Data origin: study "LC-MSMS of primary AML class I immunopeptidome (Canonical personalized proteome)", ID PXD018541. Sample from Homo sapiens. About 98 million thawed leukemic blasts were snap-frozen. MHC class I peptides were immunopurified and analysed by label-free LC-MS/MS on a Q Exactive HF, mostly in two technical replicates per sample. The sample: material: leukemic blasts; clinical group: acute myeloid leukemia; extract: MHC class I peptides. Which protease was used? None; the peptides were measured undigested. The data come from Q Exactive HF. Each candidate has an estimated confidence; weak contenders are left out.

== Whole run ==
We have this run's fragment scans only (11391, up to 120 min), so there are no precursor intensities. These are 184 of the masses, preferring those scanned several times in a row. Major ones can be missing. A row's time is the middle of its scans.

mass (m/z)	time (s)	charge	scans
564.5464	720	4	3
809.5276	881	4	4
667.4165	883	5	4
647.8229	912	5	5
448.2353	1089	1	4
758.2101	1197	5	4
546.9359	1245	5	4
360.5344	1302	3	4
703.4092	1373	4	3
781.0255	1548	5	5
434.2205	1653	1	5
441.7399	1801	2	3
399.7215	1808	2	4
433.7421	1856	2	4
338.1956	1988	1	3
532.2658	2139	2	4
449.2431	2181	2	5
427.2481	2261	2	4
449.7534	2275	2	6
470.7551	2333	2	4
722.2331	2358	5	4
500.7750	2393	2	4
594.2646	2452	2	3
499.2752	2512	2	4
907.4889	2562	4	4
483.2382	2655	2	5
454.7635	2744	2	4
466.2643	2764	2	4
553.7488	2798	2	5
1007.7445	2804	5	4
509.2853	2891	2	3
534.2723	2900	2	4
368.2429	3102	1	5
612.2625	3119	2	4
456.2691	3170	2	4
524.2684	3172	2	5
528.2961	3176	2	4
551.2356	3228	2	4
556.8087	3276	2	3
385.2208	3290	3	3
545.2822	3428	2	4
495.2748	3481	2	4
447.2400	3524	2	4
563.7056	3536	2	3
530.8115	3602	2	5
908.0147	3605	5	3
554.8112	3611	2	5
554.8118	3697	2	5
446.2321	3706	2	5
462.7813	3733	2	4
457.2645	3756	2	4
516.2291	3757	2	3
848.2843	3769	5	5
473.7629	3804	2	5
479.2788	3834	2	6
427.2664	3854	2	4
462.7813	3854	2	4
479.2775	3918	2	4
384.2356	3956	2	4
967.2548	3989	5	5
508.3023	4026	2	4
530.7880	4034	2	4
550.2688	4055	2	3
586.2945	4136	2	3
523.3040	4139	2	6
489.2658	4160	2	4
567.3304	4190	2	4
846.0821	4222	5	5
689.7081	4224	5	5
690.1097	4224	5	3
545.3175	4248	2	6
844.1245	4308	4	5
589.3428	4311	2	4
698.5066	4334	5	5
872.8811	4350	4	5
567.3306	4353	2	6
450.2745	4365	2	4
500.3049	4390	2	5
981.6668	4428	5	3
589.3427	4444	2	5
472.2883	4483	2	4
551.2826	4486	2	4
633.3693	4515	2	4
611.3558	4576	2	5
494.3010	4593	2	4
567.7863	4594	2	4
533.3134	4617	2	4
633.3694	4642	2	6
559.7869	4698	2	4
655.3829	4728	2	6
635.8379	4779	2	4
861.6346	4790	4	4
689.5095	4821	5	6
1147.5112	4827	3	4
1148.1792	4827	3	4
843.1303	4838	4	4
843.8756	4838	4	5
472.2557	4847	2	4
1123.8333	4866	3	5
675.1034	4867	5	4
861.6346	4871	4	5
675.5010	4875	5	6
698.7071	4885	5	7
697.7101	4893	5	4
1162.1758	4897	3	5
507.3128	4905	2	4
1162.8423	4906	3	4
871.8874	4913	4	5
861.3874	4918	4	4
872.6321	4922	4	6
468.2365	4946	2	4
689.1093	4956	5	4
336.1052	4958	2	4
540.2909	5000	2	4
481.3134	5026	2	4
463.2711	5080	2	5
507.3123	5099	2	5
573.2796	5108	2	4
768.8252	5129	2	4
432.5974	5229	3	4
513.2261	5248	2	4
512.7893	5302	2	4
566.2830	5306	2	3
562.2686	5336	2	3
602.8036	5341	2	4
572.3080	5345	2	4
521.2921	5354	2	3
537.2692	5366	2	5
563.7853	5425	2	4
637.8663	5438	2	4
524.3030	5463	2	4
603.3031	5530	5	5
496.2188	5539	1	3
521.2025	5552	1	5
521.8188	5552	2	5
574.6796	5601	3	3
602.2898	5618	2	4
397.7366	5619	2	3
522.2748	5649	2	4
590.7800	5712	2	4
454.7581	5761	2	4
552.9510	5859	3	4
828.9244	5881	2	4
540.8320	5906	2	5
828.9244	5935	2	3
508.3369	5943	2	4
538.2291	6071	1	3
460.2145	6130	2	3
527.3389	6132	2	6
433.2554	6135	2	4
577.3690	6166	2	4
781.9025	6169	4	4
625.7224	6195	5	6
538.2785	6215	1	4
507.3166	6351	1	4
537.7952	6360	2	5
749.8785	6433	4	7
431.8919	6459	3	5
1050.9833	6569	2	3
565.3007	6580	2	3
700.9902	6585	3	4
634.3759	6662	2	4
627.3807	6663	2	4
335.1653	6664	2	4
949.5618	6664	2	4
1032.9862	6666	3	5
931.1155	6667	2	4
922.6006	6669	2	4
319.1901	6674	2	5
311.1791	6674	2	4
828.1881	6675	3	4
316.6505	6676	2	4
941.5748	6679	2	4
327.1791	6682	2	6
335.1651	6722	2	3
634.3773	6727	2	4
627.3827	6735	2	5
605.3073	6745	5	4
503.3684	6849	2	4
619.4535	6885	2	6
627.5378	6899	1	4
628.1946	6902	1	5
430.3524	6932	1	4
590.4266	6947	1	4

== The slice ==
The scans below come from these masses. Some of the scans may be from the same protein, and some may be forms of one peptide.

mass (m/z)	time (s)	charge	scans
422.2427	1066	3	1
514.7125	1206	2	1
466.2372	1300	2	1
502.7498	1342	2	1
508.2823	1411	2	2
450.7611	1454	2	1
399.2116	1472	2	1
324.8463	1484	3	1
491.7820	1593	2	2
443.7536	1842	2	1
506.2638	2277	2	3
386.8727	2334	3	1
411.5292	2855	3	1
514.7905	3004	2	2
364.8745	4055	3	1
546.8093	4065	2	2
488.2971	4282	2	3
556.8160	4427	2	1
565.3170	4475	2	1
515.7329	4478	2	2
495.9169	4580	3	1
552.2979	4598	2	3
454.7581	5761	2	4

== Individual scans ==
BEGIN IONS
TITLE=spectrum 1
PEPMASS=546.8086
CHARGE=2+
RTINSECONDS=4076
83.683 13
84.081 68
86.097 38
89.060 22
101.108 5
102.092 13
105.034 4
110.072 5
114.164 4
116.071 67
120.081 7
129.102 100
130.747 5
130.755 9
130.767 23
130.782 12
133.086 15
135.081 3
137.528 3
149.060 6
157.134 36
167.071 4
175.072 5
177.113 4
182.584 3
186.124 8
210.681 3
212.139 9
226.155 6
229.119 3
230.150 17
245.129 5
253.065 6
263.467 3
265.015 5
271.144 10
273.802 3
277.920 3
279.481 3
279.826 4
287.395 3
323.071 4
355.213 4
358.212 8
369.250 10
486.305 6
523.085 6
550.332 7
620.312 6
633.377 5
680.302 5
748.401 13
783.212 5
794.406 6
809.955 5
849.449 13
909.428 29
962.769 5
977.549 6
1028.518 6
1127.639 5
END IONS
Possible peptides: {"KPFLFDTKP": 0.99}
Source protein: Calnexin (CANX, P27824)
Annotation: imm. K-NH3 at 84.08 | imm. L/I at 86.10 | a1+ at 101.11 | y1+ at 116.07 | imm. F at 120.08 | b2+ at 226.16 | b3-H2O+ at 355.21 | internal PFL at 358.21 | b4+ at 486.31 | internal PFLFD at 620.31 | b5+ at 633.38 | b6+ at 748.40 | b7+ at 849.45 | b8+ at 977.55

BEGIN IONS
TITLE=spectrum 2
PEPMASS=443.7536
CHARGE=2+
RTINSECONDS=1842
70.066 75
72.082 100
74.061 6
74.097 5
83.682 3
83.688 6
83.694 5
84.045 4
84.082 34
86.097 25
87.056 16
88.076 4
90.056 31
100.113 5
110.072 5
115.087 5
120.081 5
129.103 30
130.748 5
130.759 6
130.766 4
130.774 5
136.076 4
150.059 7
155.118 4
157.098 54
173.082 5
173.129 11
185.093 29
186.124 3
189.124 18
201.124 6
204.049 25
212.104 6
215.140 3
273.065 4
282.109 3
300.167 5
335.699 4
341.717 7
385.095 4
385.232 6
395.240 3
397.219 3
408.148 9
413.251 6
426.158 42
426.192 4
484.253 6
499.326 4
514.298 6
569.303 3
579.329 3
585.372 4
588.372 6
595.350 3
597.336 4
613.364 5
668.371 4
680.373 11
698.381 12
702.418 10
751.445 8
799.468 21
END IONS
Possible peptides: {"SPNGKLTVA": 0.99}
Source protein: Ankyrin repeat domain-containing protein 17 (ANKRD17, O75179)
Annotation: imm. P at 70.07 | imm. V at 72.08 | imm. T at 74.06 | imm. K-NH3 at 84.08 | imm. L/I at 86.10 | imm. N at 87.06 | y1+ at 90.06 | a2+ at 157.10 | internal TV-CO at 173.13 | b2+ at 185.09 | internal GK at 186.12 | y2+ at 189.12 | internal TV at 201.12 | internal PN at 212.10 | internal LT at 215.14 | b3-NH3+ at 282.11 | internal NGK at 300.17 | internal PNGK at 397.22 | internal NGKL at 413.25 | b5+ at 484.25 | b6-H2O+ at 579.33 | y6+ at 588.37 | b6+ at 597.34 | b7-H2O+ at 680.37 | b7+ at 698.38 | y7+ at 702.42 | y8+ at 799.47

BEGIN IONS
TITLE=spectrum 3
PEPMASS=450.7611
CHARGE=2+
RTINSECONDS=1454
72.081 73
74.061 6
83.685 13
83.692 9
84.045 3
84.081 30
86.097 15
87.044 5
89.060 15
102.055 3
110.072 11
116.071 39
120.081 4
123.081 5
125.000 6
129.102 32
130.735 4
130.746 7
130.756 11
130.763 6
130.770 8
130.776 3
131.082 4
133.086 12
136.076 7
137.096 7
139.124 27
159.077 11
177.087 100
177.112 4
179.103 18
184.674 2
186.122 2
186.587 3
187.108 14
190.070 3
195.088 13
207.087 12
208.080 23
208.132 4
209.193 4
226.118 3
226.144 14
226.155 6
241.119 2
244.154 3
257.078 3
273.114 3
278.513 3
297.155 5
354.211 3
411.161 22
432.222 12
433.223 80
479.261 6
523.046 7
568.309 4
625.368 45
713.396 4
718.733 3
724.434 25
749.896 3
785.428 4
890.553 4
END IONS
Possible peptides: {"KPQATVVSA": 0.80, "KGPKVDVSA": 0.05}
More than one sequence is compatible with the scan.
Source protein: Poly [ADP-ribose] polymerase tankyrase-1 (TNKS, O95271), if the peptide is right
Annotation, assuming the first: imm. V at 72.08 | imm. T at 74.06 | imm. Q-NH3 at 84.05 | imm. K-NH3 at 84.08 | y2-H2O+ at 159.08 | y2+ at 177.09 | b2+ at 226.16 | internal PQA at 297.16 | b3+ at 354.21 | b6+ at 625.37 | b7+ at 724.43

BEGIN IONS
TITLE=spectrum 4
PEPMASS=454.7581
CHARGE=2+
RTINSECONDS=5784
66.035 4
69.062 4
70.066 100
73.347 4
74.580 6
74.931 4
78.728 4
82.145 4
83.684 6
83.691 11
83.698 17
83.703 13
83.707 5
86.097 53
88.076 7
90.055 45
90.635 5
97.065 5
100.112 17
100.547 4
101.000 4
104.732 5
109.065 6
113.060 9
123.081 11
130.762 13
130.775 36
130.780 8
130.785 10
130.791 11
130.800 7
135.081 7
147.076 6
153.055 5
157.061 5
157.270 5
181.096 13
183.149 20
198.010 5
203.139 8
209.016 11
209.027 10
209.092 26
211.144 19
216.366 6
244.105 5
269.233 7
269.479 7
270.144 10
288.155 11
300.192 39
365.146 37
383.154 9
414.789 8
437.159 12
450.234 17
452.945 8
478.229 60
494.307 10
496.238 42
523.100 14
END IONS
Possible peptides: {"(pyro)-QPSSLLPLA": 0.99}
Source protein: Cathepsin D (CTSD, P07339)
Annotation: imm. P at 70.07 | imm. L/I at 86.10 | y1+ at 90.06 | a2+ at 181.10 | internal LP-CO at 183.15 | y2+ at 203.14 | b2+ at 209.09 | internal LP at 211.14 | internal SSL-H2O at 270.14 | internal SSL at 288.16 | y3+ at 300.19 | b4-H2O+ at 365.15 | b4+ at 383.15 | b5-H2O+ at 478.23 | b5+ at 496.24

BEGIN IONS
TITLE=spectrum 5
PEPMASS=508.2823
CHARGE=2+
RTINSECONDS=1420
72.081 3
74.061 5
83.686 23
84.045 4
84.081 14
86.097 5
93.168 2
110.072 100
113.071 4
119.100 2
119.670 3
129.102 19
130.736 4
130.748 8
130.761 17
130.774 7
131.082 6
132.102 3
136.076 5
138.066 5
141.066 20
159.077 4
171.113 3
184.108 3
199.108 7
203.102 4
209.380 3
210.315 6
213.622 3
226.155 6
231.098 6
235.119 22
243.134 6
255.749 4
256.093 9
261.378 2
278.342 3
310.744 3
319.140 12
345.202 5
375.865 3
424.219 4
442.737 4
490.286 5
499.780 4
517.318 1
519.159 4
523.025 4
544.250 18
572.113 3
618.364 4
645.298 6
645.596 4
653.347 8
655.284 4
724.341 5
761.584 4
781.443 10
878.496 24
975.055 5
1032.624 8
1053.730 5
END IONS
Possible peptides: {"HPKYKTEL": 0.90}
Source protein: mRNA decay activator protein ZFP36L2 (ZFP36L2, P47974) (or a close relative)
Annotation: imm. T at 74.06 | imm. E-H2O at 84.05 | imm. K-NH3 at 84.08 | imm. L/I at 86.10 | imm. H at 110.07 | y1+ at 132.10 | imm. Y at 136.08 | b2+ at 235.12 | y2-H2O+ at 243.13 | b3-H2O+ at 345.20 | b7++ at 442.74 | y4+ at 490.29 | internal PKYKT at 618.36 | y5+ at 653.35 | y6+ at 781.44 | y7+ at 878.50

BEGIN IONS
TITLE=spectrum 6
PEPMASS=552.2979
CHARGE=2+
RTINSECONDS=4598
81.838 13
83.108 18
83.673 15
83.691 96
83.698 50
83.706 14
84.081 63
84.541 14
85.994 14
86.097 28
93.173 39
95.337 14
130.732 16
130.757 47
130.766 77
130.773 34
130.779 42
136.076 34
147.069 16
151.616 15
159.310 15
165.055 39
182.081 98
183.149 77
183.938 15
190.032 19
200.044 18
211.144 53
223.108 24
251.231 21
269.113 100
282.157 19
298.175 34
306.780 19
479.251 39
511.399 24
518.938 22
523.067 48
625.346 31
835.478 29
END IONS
Possible peptides: {"KWNPVPLSY": 0.90}
Source protein: DNA-binding protein SATB1 (SATB1, Q01826)
Annotation: imm. K-NH3 at 84.08 | imm. L/I at 86.10 | imm. Y at 136.08 | y1+ at 182.08 | y2+ at 269.11 | internal PLS at 298.18 | y4+ at 479.25 | b5+ at 625.35 | b7+ at 835.48

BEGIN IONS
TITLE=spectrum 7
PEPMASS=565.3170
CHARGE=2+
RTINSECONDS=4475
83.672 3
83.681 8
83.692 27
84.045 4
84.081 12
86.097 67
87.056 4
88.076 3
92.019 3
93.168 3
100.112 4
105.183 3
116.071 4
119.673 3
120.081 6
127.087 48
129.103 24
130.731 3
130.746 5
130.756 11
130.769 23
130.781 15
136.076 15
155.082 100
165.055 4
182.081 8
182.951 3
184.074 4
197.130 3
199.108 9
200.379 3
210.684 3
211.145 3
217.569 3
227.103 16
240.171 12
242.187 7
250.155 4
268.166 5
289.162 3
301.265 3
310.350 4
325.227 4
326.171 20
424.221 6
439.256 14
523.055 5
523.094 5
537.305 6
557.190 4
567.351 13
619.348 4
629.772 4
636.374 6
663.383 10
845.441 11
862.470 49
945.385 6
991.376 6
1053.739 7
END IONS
Possible peptides: {"GPIPEVLKNY": 0.99}
Source protein: Cathepsin D (CTSD, P07339)
Annotation: imm. E-H2O at 84.05 | imm. K-NH3 at 84.08 | imm. L/I at 86.10 | imm. N at 87.06 | a2+ at 127.09 | imm. Y at 136.08 | b2+ at 155.08 | y1+ at 182.08 | internal PE-CO at 199.11 | internal PI at 211.15 | internal PE at 227.10 | a3+ at 240.17 | internal LK at 242.19 | b3-H2O+ at 250.16 | b3+ at 268.17 | internal PEV at 326.17 | y3+ at 424.22 | internal IPEV at 439.26 | y4+ at 537.31 | internal PEVLK at 567.35 | y5-NH3+ at 619.35 | y5+ at 636.37 | y7-NH3+ at 845.44 | y7+ at 862.47

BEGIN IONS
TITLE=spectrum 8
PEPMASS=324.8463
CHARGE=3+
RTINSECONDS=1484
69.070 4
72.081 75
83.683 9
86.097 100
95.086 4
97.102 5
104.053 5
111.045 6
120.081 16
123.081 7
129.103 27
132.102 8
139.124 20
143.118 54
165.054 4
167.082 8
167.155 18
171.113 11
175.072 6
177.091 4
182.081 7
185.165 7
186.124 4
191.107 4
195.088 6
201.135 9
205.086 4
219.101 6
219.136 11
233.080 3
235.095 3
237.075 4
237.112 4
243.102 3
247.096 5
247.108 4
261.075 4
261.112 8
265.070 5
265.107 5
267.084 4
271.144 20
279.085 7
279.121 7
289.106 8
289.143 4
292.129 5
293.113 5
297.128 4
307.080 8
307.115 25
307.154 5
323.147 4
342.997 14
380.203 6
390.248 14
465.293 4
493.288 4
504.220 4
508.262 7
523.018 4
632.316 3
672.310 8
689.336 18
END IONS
Possible peptides: {"AVLGKGHQY": 0.99}
Source protein: Nuclear pore complex protein Nup160 (NUP160, Q12769)
Annotation: imm. V at 72.08 | imm. L/I at 86.10 | a2+ at 143.12 | b2+ at 171.11 | y1+ at 182.08 | internal GK at 186.12 | internal GH at 195.09 | y2-H2O+ at 292.13 | y2-NH3+ at 293.11 | internal GHQ at 323.15 | internal GKGH at 380.20 | y4+ at 504.22 | y5+ at 632.32 | y6-NH3+ at 672.31 | y6+ at 689.34

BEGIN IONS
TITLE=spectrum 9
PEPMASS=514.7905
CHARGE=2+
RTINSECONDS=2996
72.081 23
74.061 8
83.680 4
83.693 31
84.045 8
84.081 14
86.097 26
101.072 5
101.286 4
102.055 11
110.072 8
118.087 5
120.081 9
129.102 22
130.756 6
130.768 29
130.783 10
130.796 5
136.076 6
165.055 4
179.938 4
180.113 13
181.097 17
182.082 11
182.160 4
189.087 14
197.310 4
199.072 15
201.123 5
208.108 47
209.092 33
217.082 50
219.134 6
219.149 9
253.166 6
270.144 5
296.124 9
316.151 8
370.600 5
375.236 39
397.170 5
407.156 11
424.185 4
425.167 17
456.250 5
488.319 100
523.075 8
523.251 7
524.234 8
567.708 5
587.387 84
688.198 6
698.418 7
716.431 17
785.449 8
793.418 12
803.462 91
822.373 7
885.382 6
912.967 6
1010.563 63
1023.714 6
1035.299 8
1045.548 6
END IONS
Possible peptides: {"QPSEVLRTV": 0.99}
Source protein: ETS-related transcription factor Elf-1 (ELF1, P32519)
Annotation: imm. V at 72.08 | imm. T at 74.06 | imm. E-H2O at 84.05 | imm. L/I at 86.10 | a1+ at 101.07 | imm. E at 102.06 | y1+ at 118.09 | internal SE-CO at 189.09 | internal SE-H2O at 199.07 | y2-H2O+ at 201.12 | b2-H2O+ at 208.11 | b2-NH3+ at 209.09 | internal SE at 217.08 | y2+ at 219.13 | b3-NH3+ at 296.12 | internal SEV at 316.15 | y3+ at 375.24 | b4-H2O+ at 424.19 | b4-NH3+ at 425.17 | b8++ at 456.25 | y4+ at 488.32 | b5-H2O+ at 523.25 | b5-NH3+ at 524.23 | y5+ at 587.39 | y6-H2O+ at 698.42 | y6+ at 716.43 | y7-H2O+ at 785.45 | b7-NH3+ at 793.42 | y7+ at 803.46

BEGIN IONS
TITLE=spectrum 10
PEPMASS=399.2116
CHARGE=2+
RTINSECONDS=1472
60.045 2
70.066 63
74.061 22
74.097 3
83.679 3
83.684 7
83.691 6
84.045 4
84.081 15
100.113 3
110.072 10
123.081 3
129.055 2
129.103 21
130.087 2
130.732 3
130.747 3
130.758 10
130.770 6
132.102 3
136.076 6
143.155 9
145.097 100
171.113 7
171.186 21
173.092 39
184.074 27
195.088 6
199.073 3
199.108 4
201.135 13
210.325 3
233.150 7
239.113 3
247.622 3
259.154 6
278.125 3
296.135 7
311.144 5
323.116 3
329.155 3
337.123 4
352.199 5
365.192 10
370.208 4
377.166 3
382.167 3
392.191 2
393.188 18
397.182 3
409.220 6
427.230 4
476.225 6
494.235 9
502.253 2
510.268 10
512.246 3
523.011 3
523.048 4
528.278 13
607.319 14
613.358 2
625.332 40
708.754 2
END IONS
Possible peptides: {"TAPTGHTL": 0.98}
Source protein: ATPase GET3 (GET3, O43681)
Annotation: imm. P at 70.07 | a1+ at 74.06 | imm. H at 110.07 | y1+ at 132.10 | a2+ at 145.10 | internal PT-CO at 171.11 | b2+ at 173.09 | internal GH at 195.09 | internal PT at 199.11 | y2+ at 233.15 | internal HT at 239.11 | internal TGH-H2O at 278.13 | internal TGH at 296.14 | y3-H2O+ at 352.20 | y3+ at 370.21 | internal PTGH at 393.19 | internal TGHT at 397.18 | y4-H2O+ at 409.22 | y4+ at 427.23 | internal PTGHT at 494.24 | y5-H2O+ at 510.27 | y5+ at 528.28 | y6-H2O+ at 607.32 | y6+ at 625.33

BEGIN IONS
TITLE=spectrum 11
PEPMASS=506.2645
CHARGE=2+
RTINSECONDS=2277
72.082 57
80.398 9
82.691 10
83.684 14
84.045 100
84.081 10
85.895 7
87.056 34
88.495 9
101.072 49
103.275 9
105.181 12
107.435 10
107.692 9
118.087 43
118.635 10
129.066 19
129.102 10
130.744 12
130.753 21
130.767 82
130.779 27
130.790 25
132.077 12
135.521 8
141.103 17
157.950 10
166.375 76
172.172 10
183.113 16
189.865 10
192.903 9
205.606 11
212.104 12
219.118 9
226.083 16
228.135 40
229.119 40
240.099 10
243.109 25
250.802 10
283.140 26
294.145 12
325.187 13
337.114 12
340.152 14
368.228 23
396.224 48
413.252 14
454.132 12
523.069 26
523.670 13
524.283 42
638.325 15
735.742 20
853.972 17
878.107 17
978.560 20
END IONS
Possible peptides: {"APNLQNQQV": 0.90}
Source protein: Transcription factor Sp1 (SP1, P08047)
Annotation: imm. V at 72.08 | imm. Q-NH3 at 84.05 | imm. N at 87.06 | imm. Q at 101.07 | y1+ at 118.09 | a2+ at 141.10 | y2-H2O+ at 228.14 | y2-NH3+ at 229.12 | b3+ at 283.14 | internal PNL at 325.19 | a4+ at 368.23 | b4+ at 396.22 | b5+ at 524.28 | b6+ at 638.33

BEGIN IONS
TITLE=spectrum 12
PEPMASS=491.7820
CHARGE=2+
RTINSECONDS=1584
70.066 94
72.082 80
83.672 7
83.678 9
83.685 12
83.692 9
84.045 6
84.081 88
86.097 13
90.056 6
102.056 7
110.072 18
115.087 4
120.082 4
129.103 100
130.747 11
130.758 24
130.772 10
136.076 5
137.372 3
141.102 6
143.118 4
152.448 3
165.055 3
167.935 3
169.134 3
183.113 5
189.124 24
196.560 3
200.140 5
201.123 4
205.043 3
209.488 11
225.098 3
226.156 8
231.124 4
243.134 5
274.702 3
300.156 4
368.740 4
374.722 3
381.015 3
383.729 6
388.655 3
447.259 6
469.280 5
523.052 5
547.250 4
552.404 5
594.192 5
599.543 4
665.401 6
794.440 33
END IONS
Possible peptides: {"KPKDPVEVA": 0.99}
Source protein: ETS-related transcription factor Elf-1 (ELF1, P32519)
Annotation: imm. P at 70.07 | imm. V at 72.08 | imm. E-H2O at 84.05 | imm. K-NH3 at 84.08 | y1+ at 90.06 | imm. E at 102.06 | y2+ at 189.12 | b2+ at 226.16 | y3-H2O+ at 300.16 | b8++ at 447.26 | b4+ at 469.28 | b6+ at 665.40 | b7+ at 794.44

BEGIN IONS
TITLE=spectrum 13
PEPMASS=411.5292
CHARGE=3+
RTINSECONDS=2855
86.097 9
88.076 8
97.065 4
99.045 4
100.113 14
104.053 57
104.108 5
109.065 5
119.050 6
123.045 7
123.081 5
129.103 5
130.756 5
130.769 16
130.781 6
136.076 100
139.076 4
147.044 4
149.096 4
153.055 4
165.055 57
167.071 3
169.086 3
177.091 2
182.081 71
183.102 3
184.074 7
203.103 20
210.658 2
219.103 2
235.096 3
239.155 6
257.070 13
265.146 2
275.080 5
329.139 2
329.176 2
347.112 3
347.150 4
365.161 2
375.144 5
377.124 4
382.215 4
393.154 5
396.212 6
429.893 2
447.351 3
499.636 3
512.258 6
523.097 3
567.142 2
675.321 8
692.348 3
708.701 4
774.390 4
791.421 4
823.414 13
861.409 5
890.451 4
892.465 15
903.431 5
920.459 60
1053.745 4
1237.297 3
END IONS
Possible peptides: {"RRSEYVEMY": 0.99}
Source protein: Transcription factor NF-E2 45 kDa subunit (NFE2, Q16621)
Annotation: imm. M at 104.05 | imm. Y at 136.08 | y1+ at 182.08 | b4++ at 265.15 | b6++ at 396.21 | b4-NH3+ at 512.26 | b5-NH3+ at 675.32 | b5+ at 692.35 | b6-NH3+ at 774.39 | b6+ at 791.42 | a7+ at 892.47 | b7-NH3+ at 903.43 | b7+ at 920.46

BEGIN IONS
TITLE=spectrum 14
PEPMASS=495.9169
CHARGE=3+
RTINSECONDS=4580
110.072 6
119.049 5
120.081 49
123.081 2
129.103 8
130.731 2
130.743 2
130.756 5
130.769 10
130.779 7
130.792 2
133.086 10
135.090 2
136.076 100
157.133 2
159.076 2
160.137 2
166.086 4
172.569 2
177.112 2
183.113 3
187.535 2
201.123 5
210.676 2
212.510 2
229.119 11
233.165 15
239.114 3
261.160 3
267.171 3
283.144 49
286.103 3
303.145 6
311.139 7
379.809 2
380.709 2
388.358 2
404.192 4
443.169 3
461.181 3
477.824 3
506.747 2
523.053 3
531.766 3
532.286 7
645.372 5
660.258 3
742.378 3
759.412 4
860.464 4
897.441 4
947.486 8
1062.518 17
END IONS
Possible peptides: {"YFIDSTNLKTHF": 0.99}
Source protein: Zinc finger protein 593 (ZNF593, O00488)
Annotation: imm. H at 110.07 | imm. F at 120.08 | imm. Y at 136.08 | y1+ at 166.09 | internal ID-CO at 201.12 | internal ID at 229.12 | internal FI-CO at 233.17 | internal TH at 239.11 | internal FI at 261.16 | a2+ at 283.14 | y2+ at 303.15 | b2+ at 311.14 | y3+ at 404.19 | y9++ at 531.77 | y4+ at 532.29 | y5+ at 645.37 | y6-NH3+ at 742.38 | y6+ at 759.41 | y7+ at 860.46 | y8+ at 947.49 | y9+ at 1062.52

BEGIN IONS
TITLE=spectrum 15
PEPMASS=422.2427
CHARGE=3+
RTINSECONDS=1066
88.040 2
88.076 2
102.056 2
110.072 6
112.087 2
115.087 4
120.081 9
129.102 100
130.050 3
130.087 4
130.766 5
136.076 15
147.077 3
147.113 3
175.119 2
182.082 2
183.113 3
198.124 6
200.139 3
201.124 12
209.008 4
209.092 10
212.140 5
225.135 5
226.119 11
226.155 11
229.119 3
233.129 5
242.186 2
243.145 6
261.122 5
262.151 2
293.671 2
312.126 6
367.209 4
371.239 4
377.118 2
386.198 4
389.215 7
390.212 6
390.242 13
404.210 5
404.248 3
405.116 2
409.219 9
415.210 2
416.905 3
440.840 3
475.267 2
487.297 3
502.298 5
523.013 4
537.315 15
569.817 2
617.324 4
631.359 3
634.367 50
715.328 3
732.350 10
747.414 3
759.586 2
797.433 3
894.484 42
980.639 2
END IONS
Possible peptides: {"KNKPYPKSRF": 0.99}
Source protein: Ribosomal protein uL16-like (RPL10L, Q96L21) (or a close relative)
Annotation: imm. R-NH3 at 112.09 | imm. F at 120.08 | imm. Y at 136.08 | b2-H2O+ at 225.14 | b2-NH3+ at 226.12 | b2+ at 243.15 | b3+ at 371.24 | internal KPY at 389.22 | y6-H2O++ at 390.21 | y3+ at 409.22 | y4+ at 537.32 | b5+ at 631.36 | y5+ at 634.37 | y6+ at 797.43 | y7+ at 894.48

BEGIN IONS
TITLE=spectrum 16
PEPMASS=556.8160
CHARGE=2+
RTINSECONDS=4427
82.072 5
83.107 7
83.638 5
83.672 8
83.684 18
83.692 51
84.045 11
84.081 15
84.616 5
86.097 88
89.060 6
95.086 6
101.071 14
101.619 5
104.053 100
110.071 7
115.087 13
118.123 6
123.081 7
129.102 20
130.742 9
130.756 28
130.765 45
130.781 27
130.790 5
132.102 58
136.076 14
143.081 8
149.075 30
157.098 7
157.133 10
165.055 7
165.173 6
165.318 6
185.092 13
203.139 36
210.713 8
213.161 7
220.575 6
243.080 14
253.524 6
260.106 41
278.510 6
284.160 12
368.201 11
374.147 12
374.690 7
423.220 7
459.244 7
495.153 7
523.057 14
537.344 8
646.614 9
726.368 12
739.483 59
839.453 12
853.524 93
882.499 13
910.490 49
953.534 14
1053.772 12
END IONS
Possible peptides: {"MQNPRVLAAL": 0.99}
Source protein: Nucleosome assembly protein 1-like 4 (NAP1L4, Q99733)
Annotation: imm. Q-NH3 at 84.05 | imm. L/I at 86.10 | imm. Q at 101.07 | imm. M at 104.05 | internal AA-CO at 115.09 | y1+ at 132.10 | internal AA at 143.08 | y2+ at 203.14 | internal VL at 213.16 | b2-NH3+ at 243.08 | b2+ at 260.11 | internal NPR at 368.20 | b3+ at 374.15 | b6+ at 726.37 | y7+ at 739.48 | b7+ at 839.45 | y8+ at 853.52 | a8+ at 882.50 | b8+ at 910.49

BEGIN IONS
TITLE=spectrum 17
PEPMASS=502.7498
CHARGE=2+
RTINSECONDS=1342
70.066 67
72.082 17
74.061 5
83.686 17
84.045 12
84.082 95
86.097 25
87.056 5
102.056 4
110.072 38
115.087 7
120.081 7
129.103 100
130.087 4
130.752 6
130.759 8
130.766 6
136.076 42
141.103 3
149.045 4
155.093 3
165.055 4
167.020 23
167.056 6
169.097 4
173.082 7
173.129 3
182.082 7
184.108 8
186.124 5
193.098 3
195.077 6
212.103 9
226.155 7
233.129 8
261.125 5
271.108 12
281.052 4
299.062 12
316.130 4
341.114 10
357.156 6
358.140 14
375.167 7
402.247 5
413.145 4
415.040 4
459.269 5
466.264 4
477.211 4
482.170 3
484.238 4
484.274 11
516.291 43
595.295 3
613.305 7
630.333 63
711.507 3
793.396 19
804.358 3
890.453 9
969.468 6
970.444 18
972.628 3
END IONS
Possible peptides: {"NPYNGGGRVA": 0.99}
Source protein: Protein mono-ADP-ribosyltransferase PARP14 (PARP14, Q460N5)
Annotation: imm. P at 70.07 | imm. V at 72.08 | a1+ at 87.06 | imm. Y at 136.08 | a2+ at 184.11 | b2-NH3+ at 195.08 | b2+ at 212.10 | b3-H2O+ at 357.16 | b3-NH3+ at 358.14 | b3+ at 375.17 | y4+ at 402.25 | y5+ at 459.27 | y6+ at 516.29 | y7-NH3+ at 613.31 | y7+ at 630.33 | y8+ at 793.40 | y9+ at 890.45

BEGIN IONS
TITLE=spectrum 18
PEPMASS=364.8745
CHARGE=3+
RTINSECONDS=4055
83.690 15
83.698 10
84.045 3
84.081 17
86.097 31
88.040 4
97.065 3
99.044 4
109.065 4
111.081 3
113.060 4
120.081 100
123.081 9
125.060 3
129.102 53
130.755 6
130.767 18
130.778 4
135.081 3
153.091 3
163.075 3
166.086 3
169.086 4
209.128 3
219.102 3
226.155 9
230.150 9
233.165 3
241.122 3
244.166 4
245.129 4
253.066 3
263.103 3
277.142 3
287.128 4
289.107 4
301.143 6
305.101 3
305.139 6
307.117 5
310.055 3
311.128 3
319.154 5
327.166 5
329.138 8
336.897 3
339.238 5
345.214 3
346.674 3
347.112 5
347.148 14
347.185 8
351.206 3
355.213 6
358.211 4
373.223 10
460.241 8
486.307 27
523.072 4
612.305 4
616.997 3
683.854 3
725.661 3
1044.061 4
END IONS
Possible peptides: {"KPFLFDTKP": 0.99}
Source protein: Calnexin (CANX, P27824)
Annotation: imm. K-NH3 at 84.08 | imm. L/I at 86.10 | imm. D at 88.04 | imm. F at 120.08 | b2-NH3+ at 209.13 | b2+ at 226.16 | y2+ at 244.17 | y3+ at 345.21 | b3-H2O+ at 355.21 | internal PFL at 358.21 | b3+ at 373.22 | y4+ at 460.24 | b4+ at 486.31

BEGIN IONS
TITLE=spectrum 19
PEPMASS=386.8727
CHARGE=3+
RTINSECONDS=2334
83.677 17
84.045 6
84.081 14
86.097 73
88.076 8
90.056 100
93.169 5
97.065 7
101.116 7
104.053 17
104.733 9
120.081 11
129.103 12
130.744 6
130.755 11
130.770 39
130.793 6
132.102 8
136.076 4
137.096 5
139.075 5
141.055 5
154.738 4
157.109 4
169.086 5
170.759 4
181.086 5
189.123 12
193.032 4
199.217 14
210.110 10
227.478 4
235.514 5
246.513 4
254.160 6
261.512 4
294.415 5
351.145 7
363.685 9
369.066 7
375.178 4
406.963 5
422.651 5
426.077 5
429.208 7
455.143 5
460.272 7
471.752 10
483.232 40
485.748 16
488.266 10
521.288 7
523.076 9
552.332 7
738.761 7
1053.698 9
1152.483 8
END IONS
Possible peptides: {"RPNDSRMLVA": 0.99}
Source protein: Cell division cycle protein 23 homolog (CDC23, Q9UJX2)
Annotation: imm. L/I at 86.10 | y1+ at 90.06 | imm. M at 104.05 | y2+ at 189.12 | b2+ at 254.16 | b6++ at 363.69 | internal SRM at 375.18 | b7++ at 429.21 | b4+ at 483.23 | b8++ at 485.75 | internal SRML at 488.27

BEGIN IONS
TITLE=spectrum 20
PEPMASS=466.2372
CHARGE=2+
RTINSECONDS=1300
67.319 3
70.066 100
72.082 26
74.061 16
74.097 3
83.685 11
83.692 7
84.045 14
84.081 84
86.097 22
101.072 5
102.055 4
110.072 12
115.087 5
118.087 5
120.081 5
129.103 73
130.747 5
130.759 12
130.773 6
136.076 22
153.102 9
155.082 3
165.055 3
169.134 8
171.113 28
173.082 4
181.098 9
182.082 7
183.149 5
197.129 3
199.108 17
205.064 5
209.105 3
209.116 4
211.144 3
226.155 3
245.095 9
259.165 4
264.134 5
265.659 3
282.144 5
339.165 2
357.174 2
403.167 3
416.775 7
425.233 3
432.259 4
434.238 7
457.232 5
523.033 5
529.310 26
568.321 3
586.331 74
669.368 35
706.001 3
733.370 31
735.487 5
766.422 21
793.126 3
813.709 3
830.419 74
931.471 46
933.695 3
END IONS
Possible peptides: {"TPM(ox)GPGRTV": 0.99}
Source protein: Galectin-8 (LGALS8, O00214)
Annotation: imm. P at 70.07 | imm. V at 72.08 | a1+ at 74.06 | y1+ at 118.09 | internal GP at 155.08 | a2+ at 171.11 | b2-H2O+ at 181.10 | b2+ at 199.11 | internal M(ox)G at 205.06 | internal PM(ox) at 245.10 | b3-CH4SO+ at 282.14 | b4-CH4SO+ at 339.17 | b7++ at 357.17 | b4+ at 403.17 | y4+ at 432.26 | parent-CH4SO++ at 434.24 | parent-H2O++ at 457.23 | y5+ at 529.31 | y6-H2O+ at 568.32 | y6+ at 586.33 | y7-CH4SO+ at 669.37 | y7+ at 733.37 | y8-CH4SO+ at 766.42 | y8+ at 830.42 | parent+ at 931.47

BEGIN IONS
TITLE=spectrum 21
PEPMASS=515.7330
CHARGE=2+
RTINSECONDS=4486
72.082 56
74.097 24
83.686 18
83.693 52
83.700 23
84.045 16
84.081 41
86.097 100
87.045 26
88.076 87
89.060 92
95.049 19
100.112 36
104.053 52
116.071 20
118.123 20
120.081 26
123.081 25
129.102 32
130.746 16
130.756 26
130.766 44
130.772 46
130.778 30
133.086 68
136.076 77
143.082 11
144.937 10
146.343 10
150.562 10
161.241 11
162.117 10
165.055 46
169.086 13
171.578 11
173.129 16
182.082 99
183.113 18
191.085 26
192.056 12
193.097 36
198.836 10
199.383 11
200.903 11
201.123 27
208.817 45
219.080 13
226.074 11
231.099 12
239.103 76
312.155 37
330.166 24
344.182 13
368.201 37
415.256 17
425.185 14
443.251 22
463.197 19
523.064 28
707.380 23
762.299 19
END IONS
Possible peptides: {"VTEIMSMGY": 0.99}
Source protein: UV excision repair protein RAD23 homolog B (RAD23B, P54727)
Annotation: imm. V at 72.08 | imm. E-H2O at 84.05 | imm. L/I at 86.10 | imm. M at 104.05 | imm. Y at 136.08 | a2+ at 173.13 | y1+ at 182.08 | b2-H2O+ at 183.11 | b2+ at 201.12 | y2+ at 239.10 | b3-H2O+ at 312.16 | b3+ at 330.17 | internal TEI at 344.18 | a4+ at 415.26 | b4+ at 443.25

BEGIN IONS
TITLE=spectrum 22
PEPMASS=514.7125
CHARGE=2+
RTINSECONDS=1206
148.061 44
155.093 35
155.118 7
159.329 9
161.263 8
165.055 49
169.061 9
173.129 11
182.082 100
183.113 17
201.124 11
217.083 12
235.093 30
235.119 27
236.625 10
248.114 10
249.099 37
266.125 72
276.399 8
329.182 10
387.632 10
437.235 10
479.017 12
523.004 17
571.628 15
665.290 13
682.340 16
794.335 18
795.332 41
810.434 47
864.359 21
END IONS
Possible peptides: no peptide assigned

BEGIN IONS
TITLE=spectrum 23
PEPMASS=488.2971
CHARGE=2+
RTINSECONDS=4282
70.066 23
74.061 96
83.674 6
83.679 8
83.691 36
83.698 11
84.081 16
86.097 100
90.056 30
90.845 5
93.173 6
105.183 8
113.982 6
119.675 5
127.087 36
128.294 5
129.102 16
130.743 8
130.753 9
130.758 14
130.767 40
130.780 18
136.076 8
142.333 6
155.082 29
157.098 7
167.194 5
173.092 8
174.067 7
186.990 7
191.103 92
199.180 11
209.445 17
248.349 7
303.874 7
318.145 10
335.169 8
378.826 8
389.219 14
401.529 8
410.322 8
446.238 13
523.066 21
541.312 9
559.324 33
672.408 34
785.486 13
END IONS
Possible peptides: {"GPYKIILTA": 0.99}
Source protein: Neutral alpha-glucosidase AB (GANAB, Q14697)
Annotation: imm. P at 70.07 | imm. T at 74.06 | imm. K-NH3 at 84.08 | imm. L/I at 86.10 | y1+ at 90.06 | a2+ at 127.09 | imm. Y at 136.08 | b2+ at 155.08 | y2-H2O+ at 173.09 | y2+ at 191.10 | b3+ at 318.15 | internal PYK at 389.22 | b4+ at 446.24 | b5-H2O+ at 541.31 | b5+ at 559.32 | b6+ at 672.41 | b7+ at 785.49

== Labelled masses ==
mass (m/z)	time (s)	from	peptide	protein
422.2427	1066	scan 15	KNKPYPKSRF	RPL10L (or a close relative)
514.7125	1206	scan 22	no label	-
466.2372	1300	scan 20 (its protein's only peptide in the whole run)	TPM(ox)GPGRTV	LGALS8 (rests on one peptide)
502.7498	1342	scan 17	NPYNGGGRVA	PARP14
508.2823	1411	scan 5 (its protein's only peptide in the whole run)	HPKYKTEL	ZFP36L2 (or a close relative) (rests on one peptide)
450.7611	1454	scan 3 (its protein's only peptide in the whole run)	KPQATVVSA (uncertain)	TNKS, if the peptide is right (rests on one peptide)
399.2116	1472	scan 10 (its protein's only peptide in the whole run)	TAPTGHTL	GET3 (rests on one peptide)
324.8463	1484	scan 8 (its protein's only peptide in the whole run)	AVLGKGHQY	NUP160 (rests on one peptide)
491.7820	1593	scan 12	KPKDPVEVA	ELF1
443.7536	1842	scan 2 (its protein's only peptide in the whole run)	SPNGKLTVA	ANKRD17 (rests on one peptide)
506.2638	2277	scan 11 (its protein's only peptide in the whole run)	APNLQNQQV	SP1 (rests on one peptide)
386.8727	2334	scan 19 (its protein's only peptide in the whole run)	RPNDSRMLVA	CDC23 (rests on one peptide)
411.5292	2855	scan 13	RRSEYVEMY	NFE2
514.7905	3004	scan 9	QPSEVLRTV	ELF1
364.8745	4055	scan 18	KPFLFDTKP	CANX
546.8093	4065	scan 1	KPFLFDTKP	CANX
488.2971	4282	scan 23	GPYKIILTA	GANAB
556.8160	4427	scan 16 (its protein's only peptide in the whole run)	MQNPRVLAAL	NAP1L4 (rests on one peptide)
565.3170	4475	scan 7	GPIPEVLKNY	CTSD
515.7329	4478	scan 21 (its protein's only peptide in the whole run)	VTEIMSMGY	RAD23B (rests on one peptide)
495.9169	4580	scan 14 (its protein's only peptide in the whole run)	YFIDSTNLKTHF	ZNF593 (rests on one peptide)
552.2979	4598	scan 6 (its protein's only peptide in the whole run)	KWNPVPLSY	SATB1 (rests on one peptide)
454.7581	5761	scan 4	(pyro)-QPSSLLPLA	CTSD

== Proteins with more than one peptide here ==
- Scans 4 and 7: 2 peptides of Cathepsin D (CTSD, P07339). These scans cover residues 2-10 and 65-74 of its 412 residues.
- Scans 9 and 12: 2 peptides of ETS-related transcription factor Elf-1 (ELF1, P32519). These scans cover residues 354-371 of its 619 residues.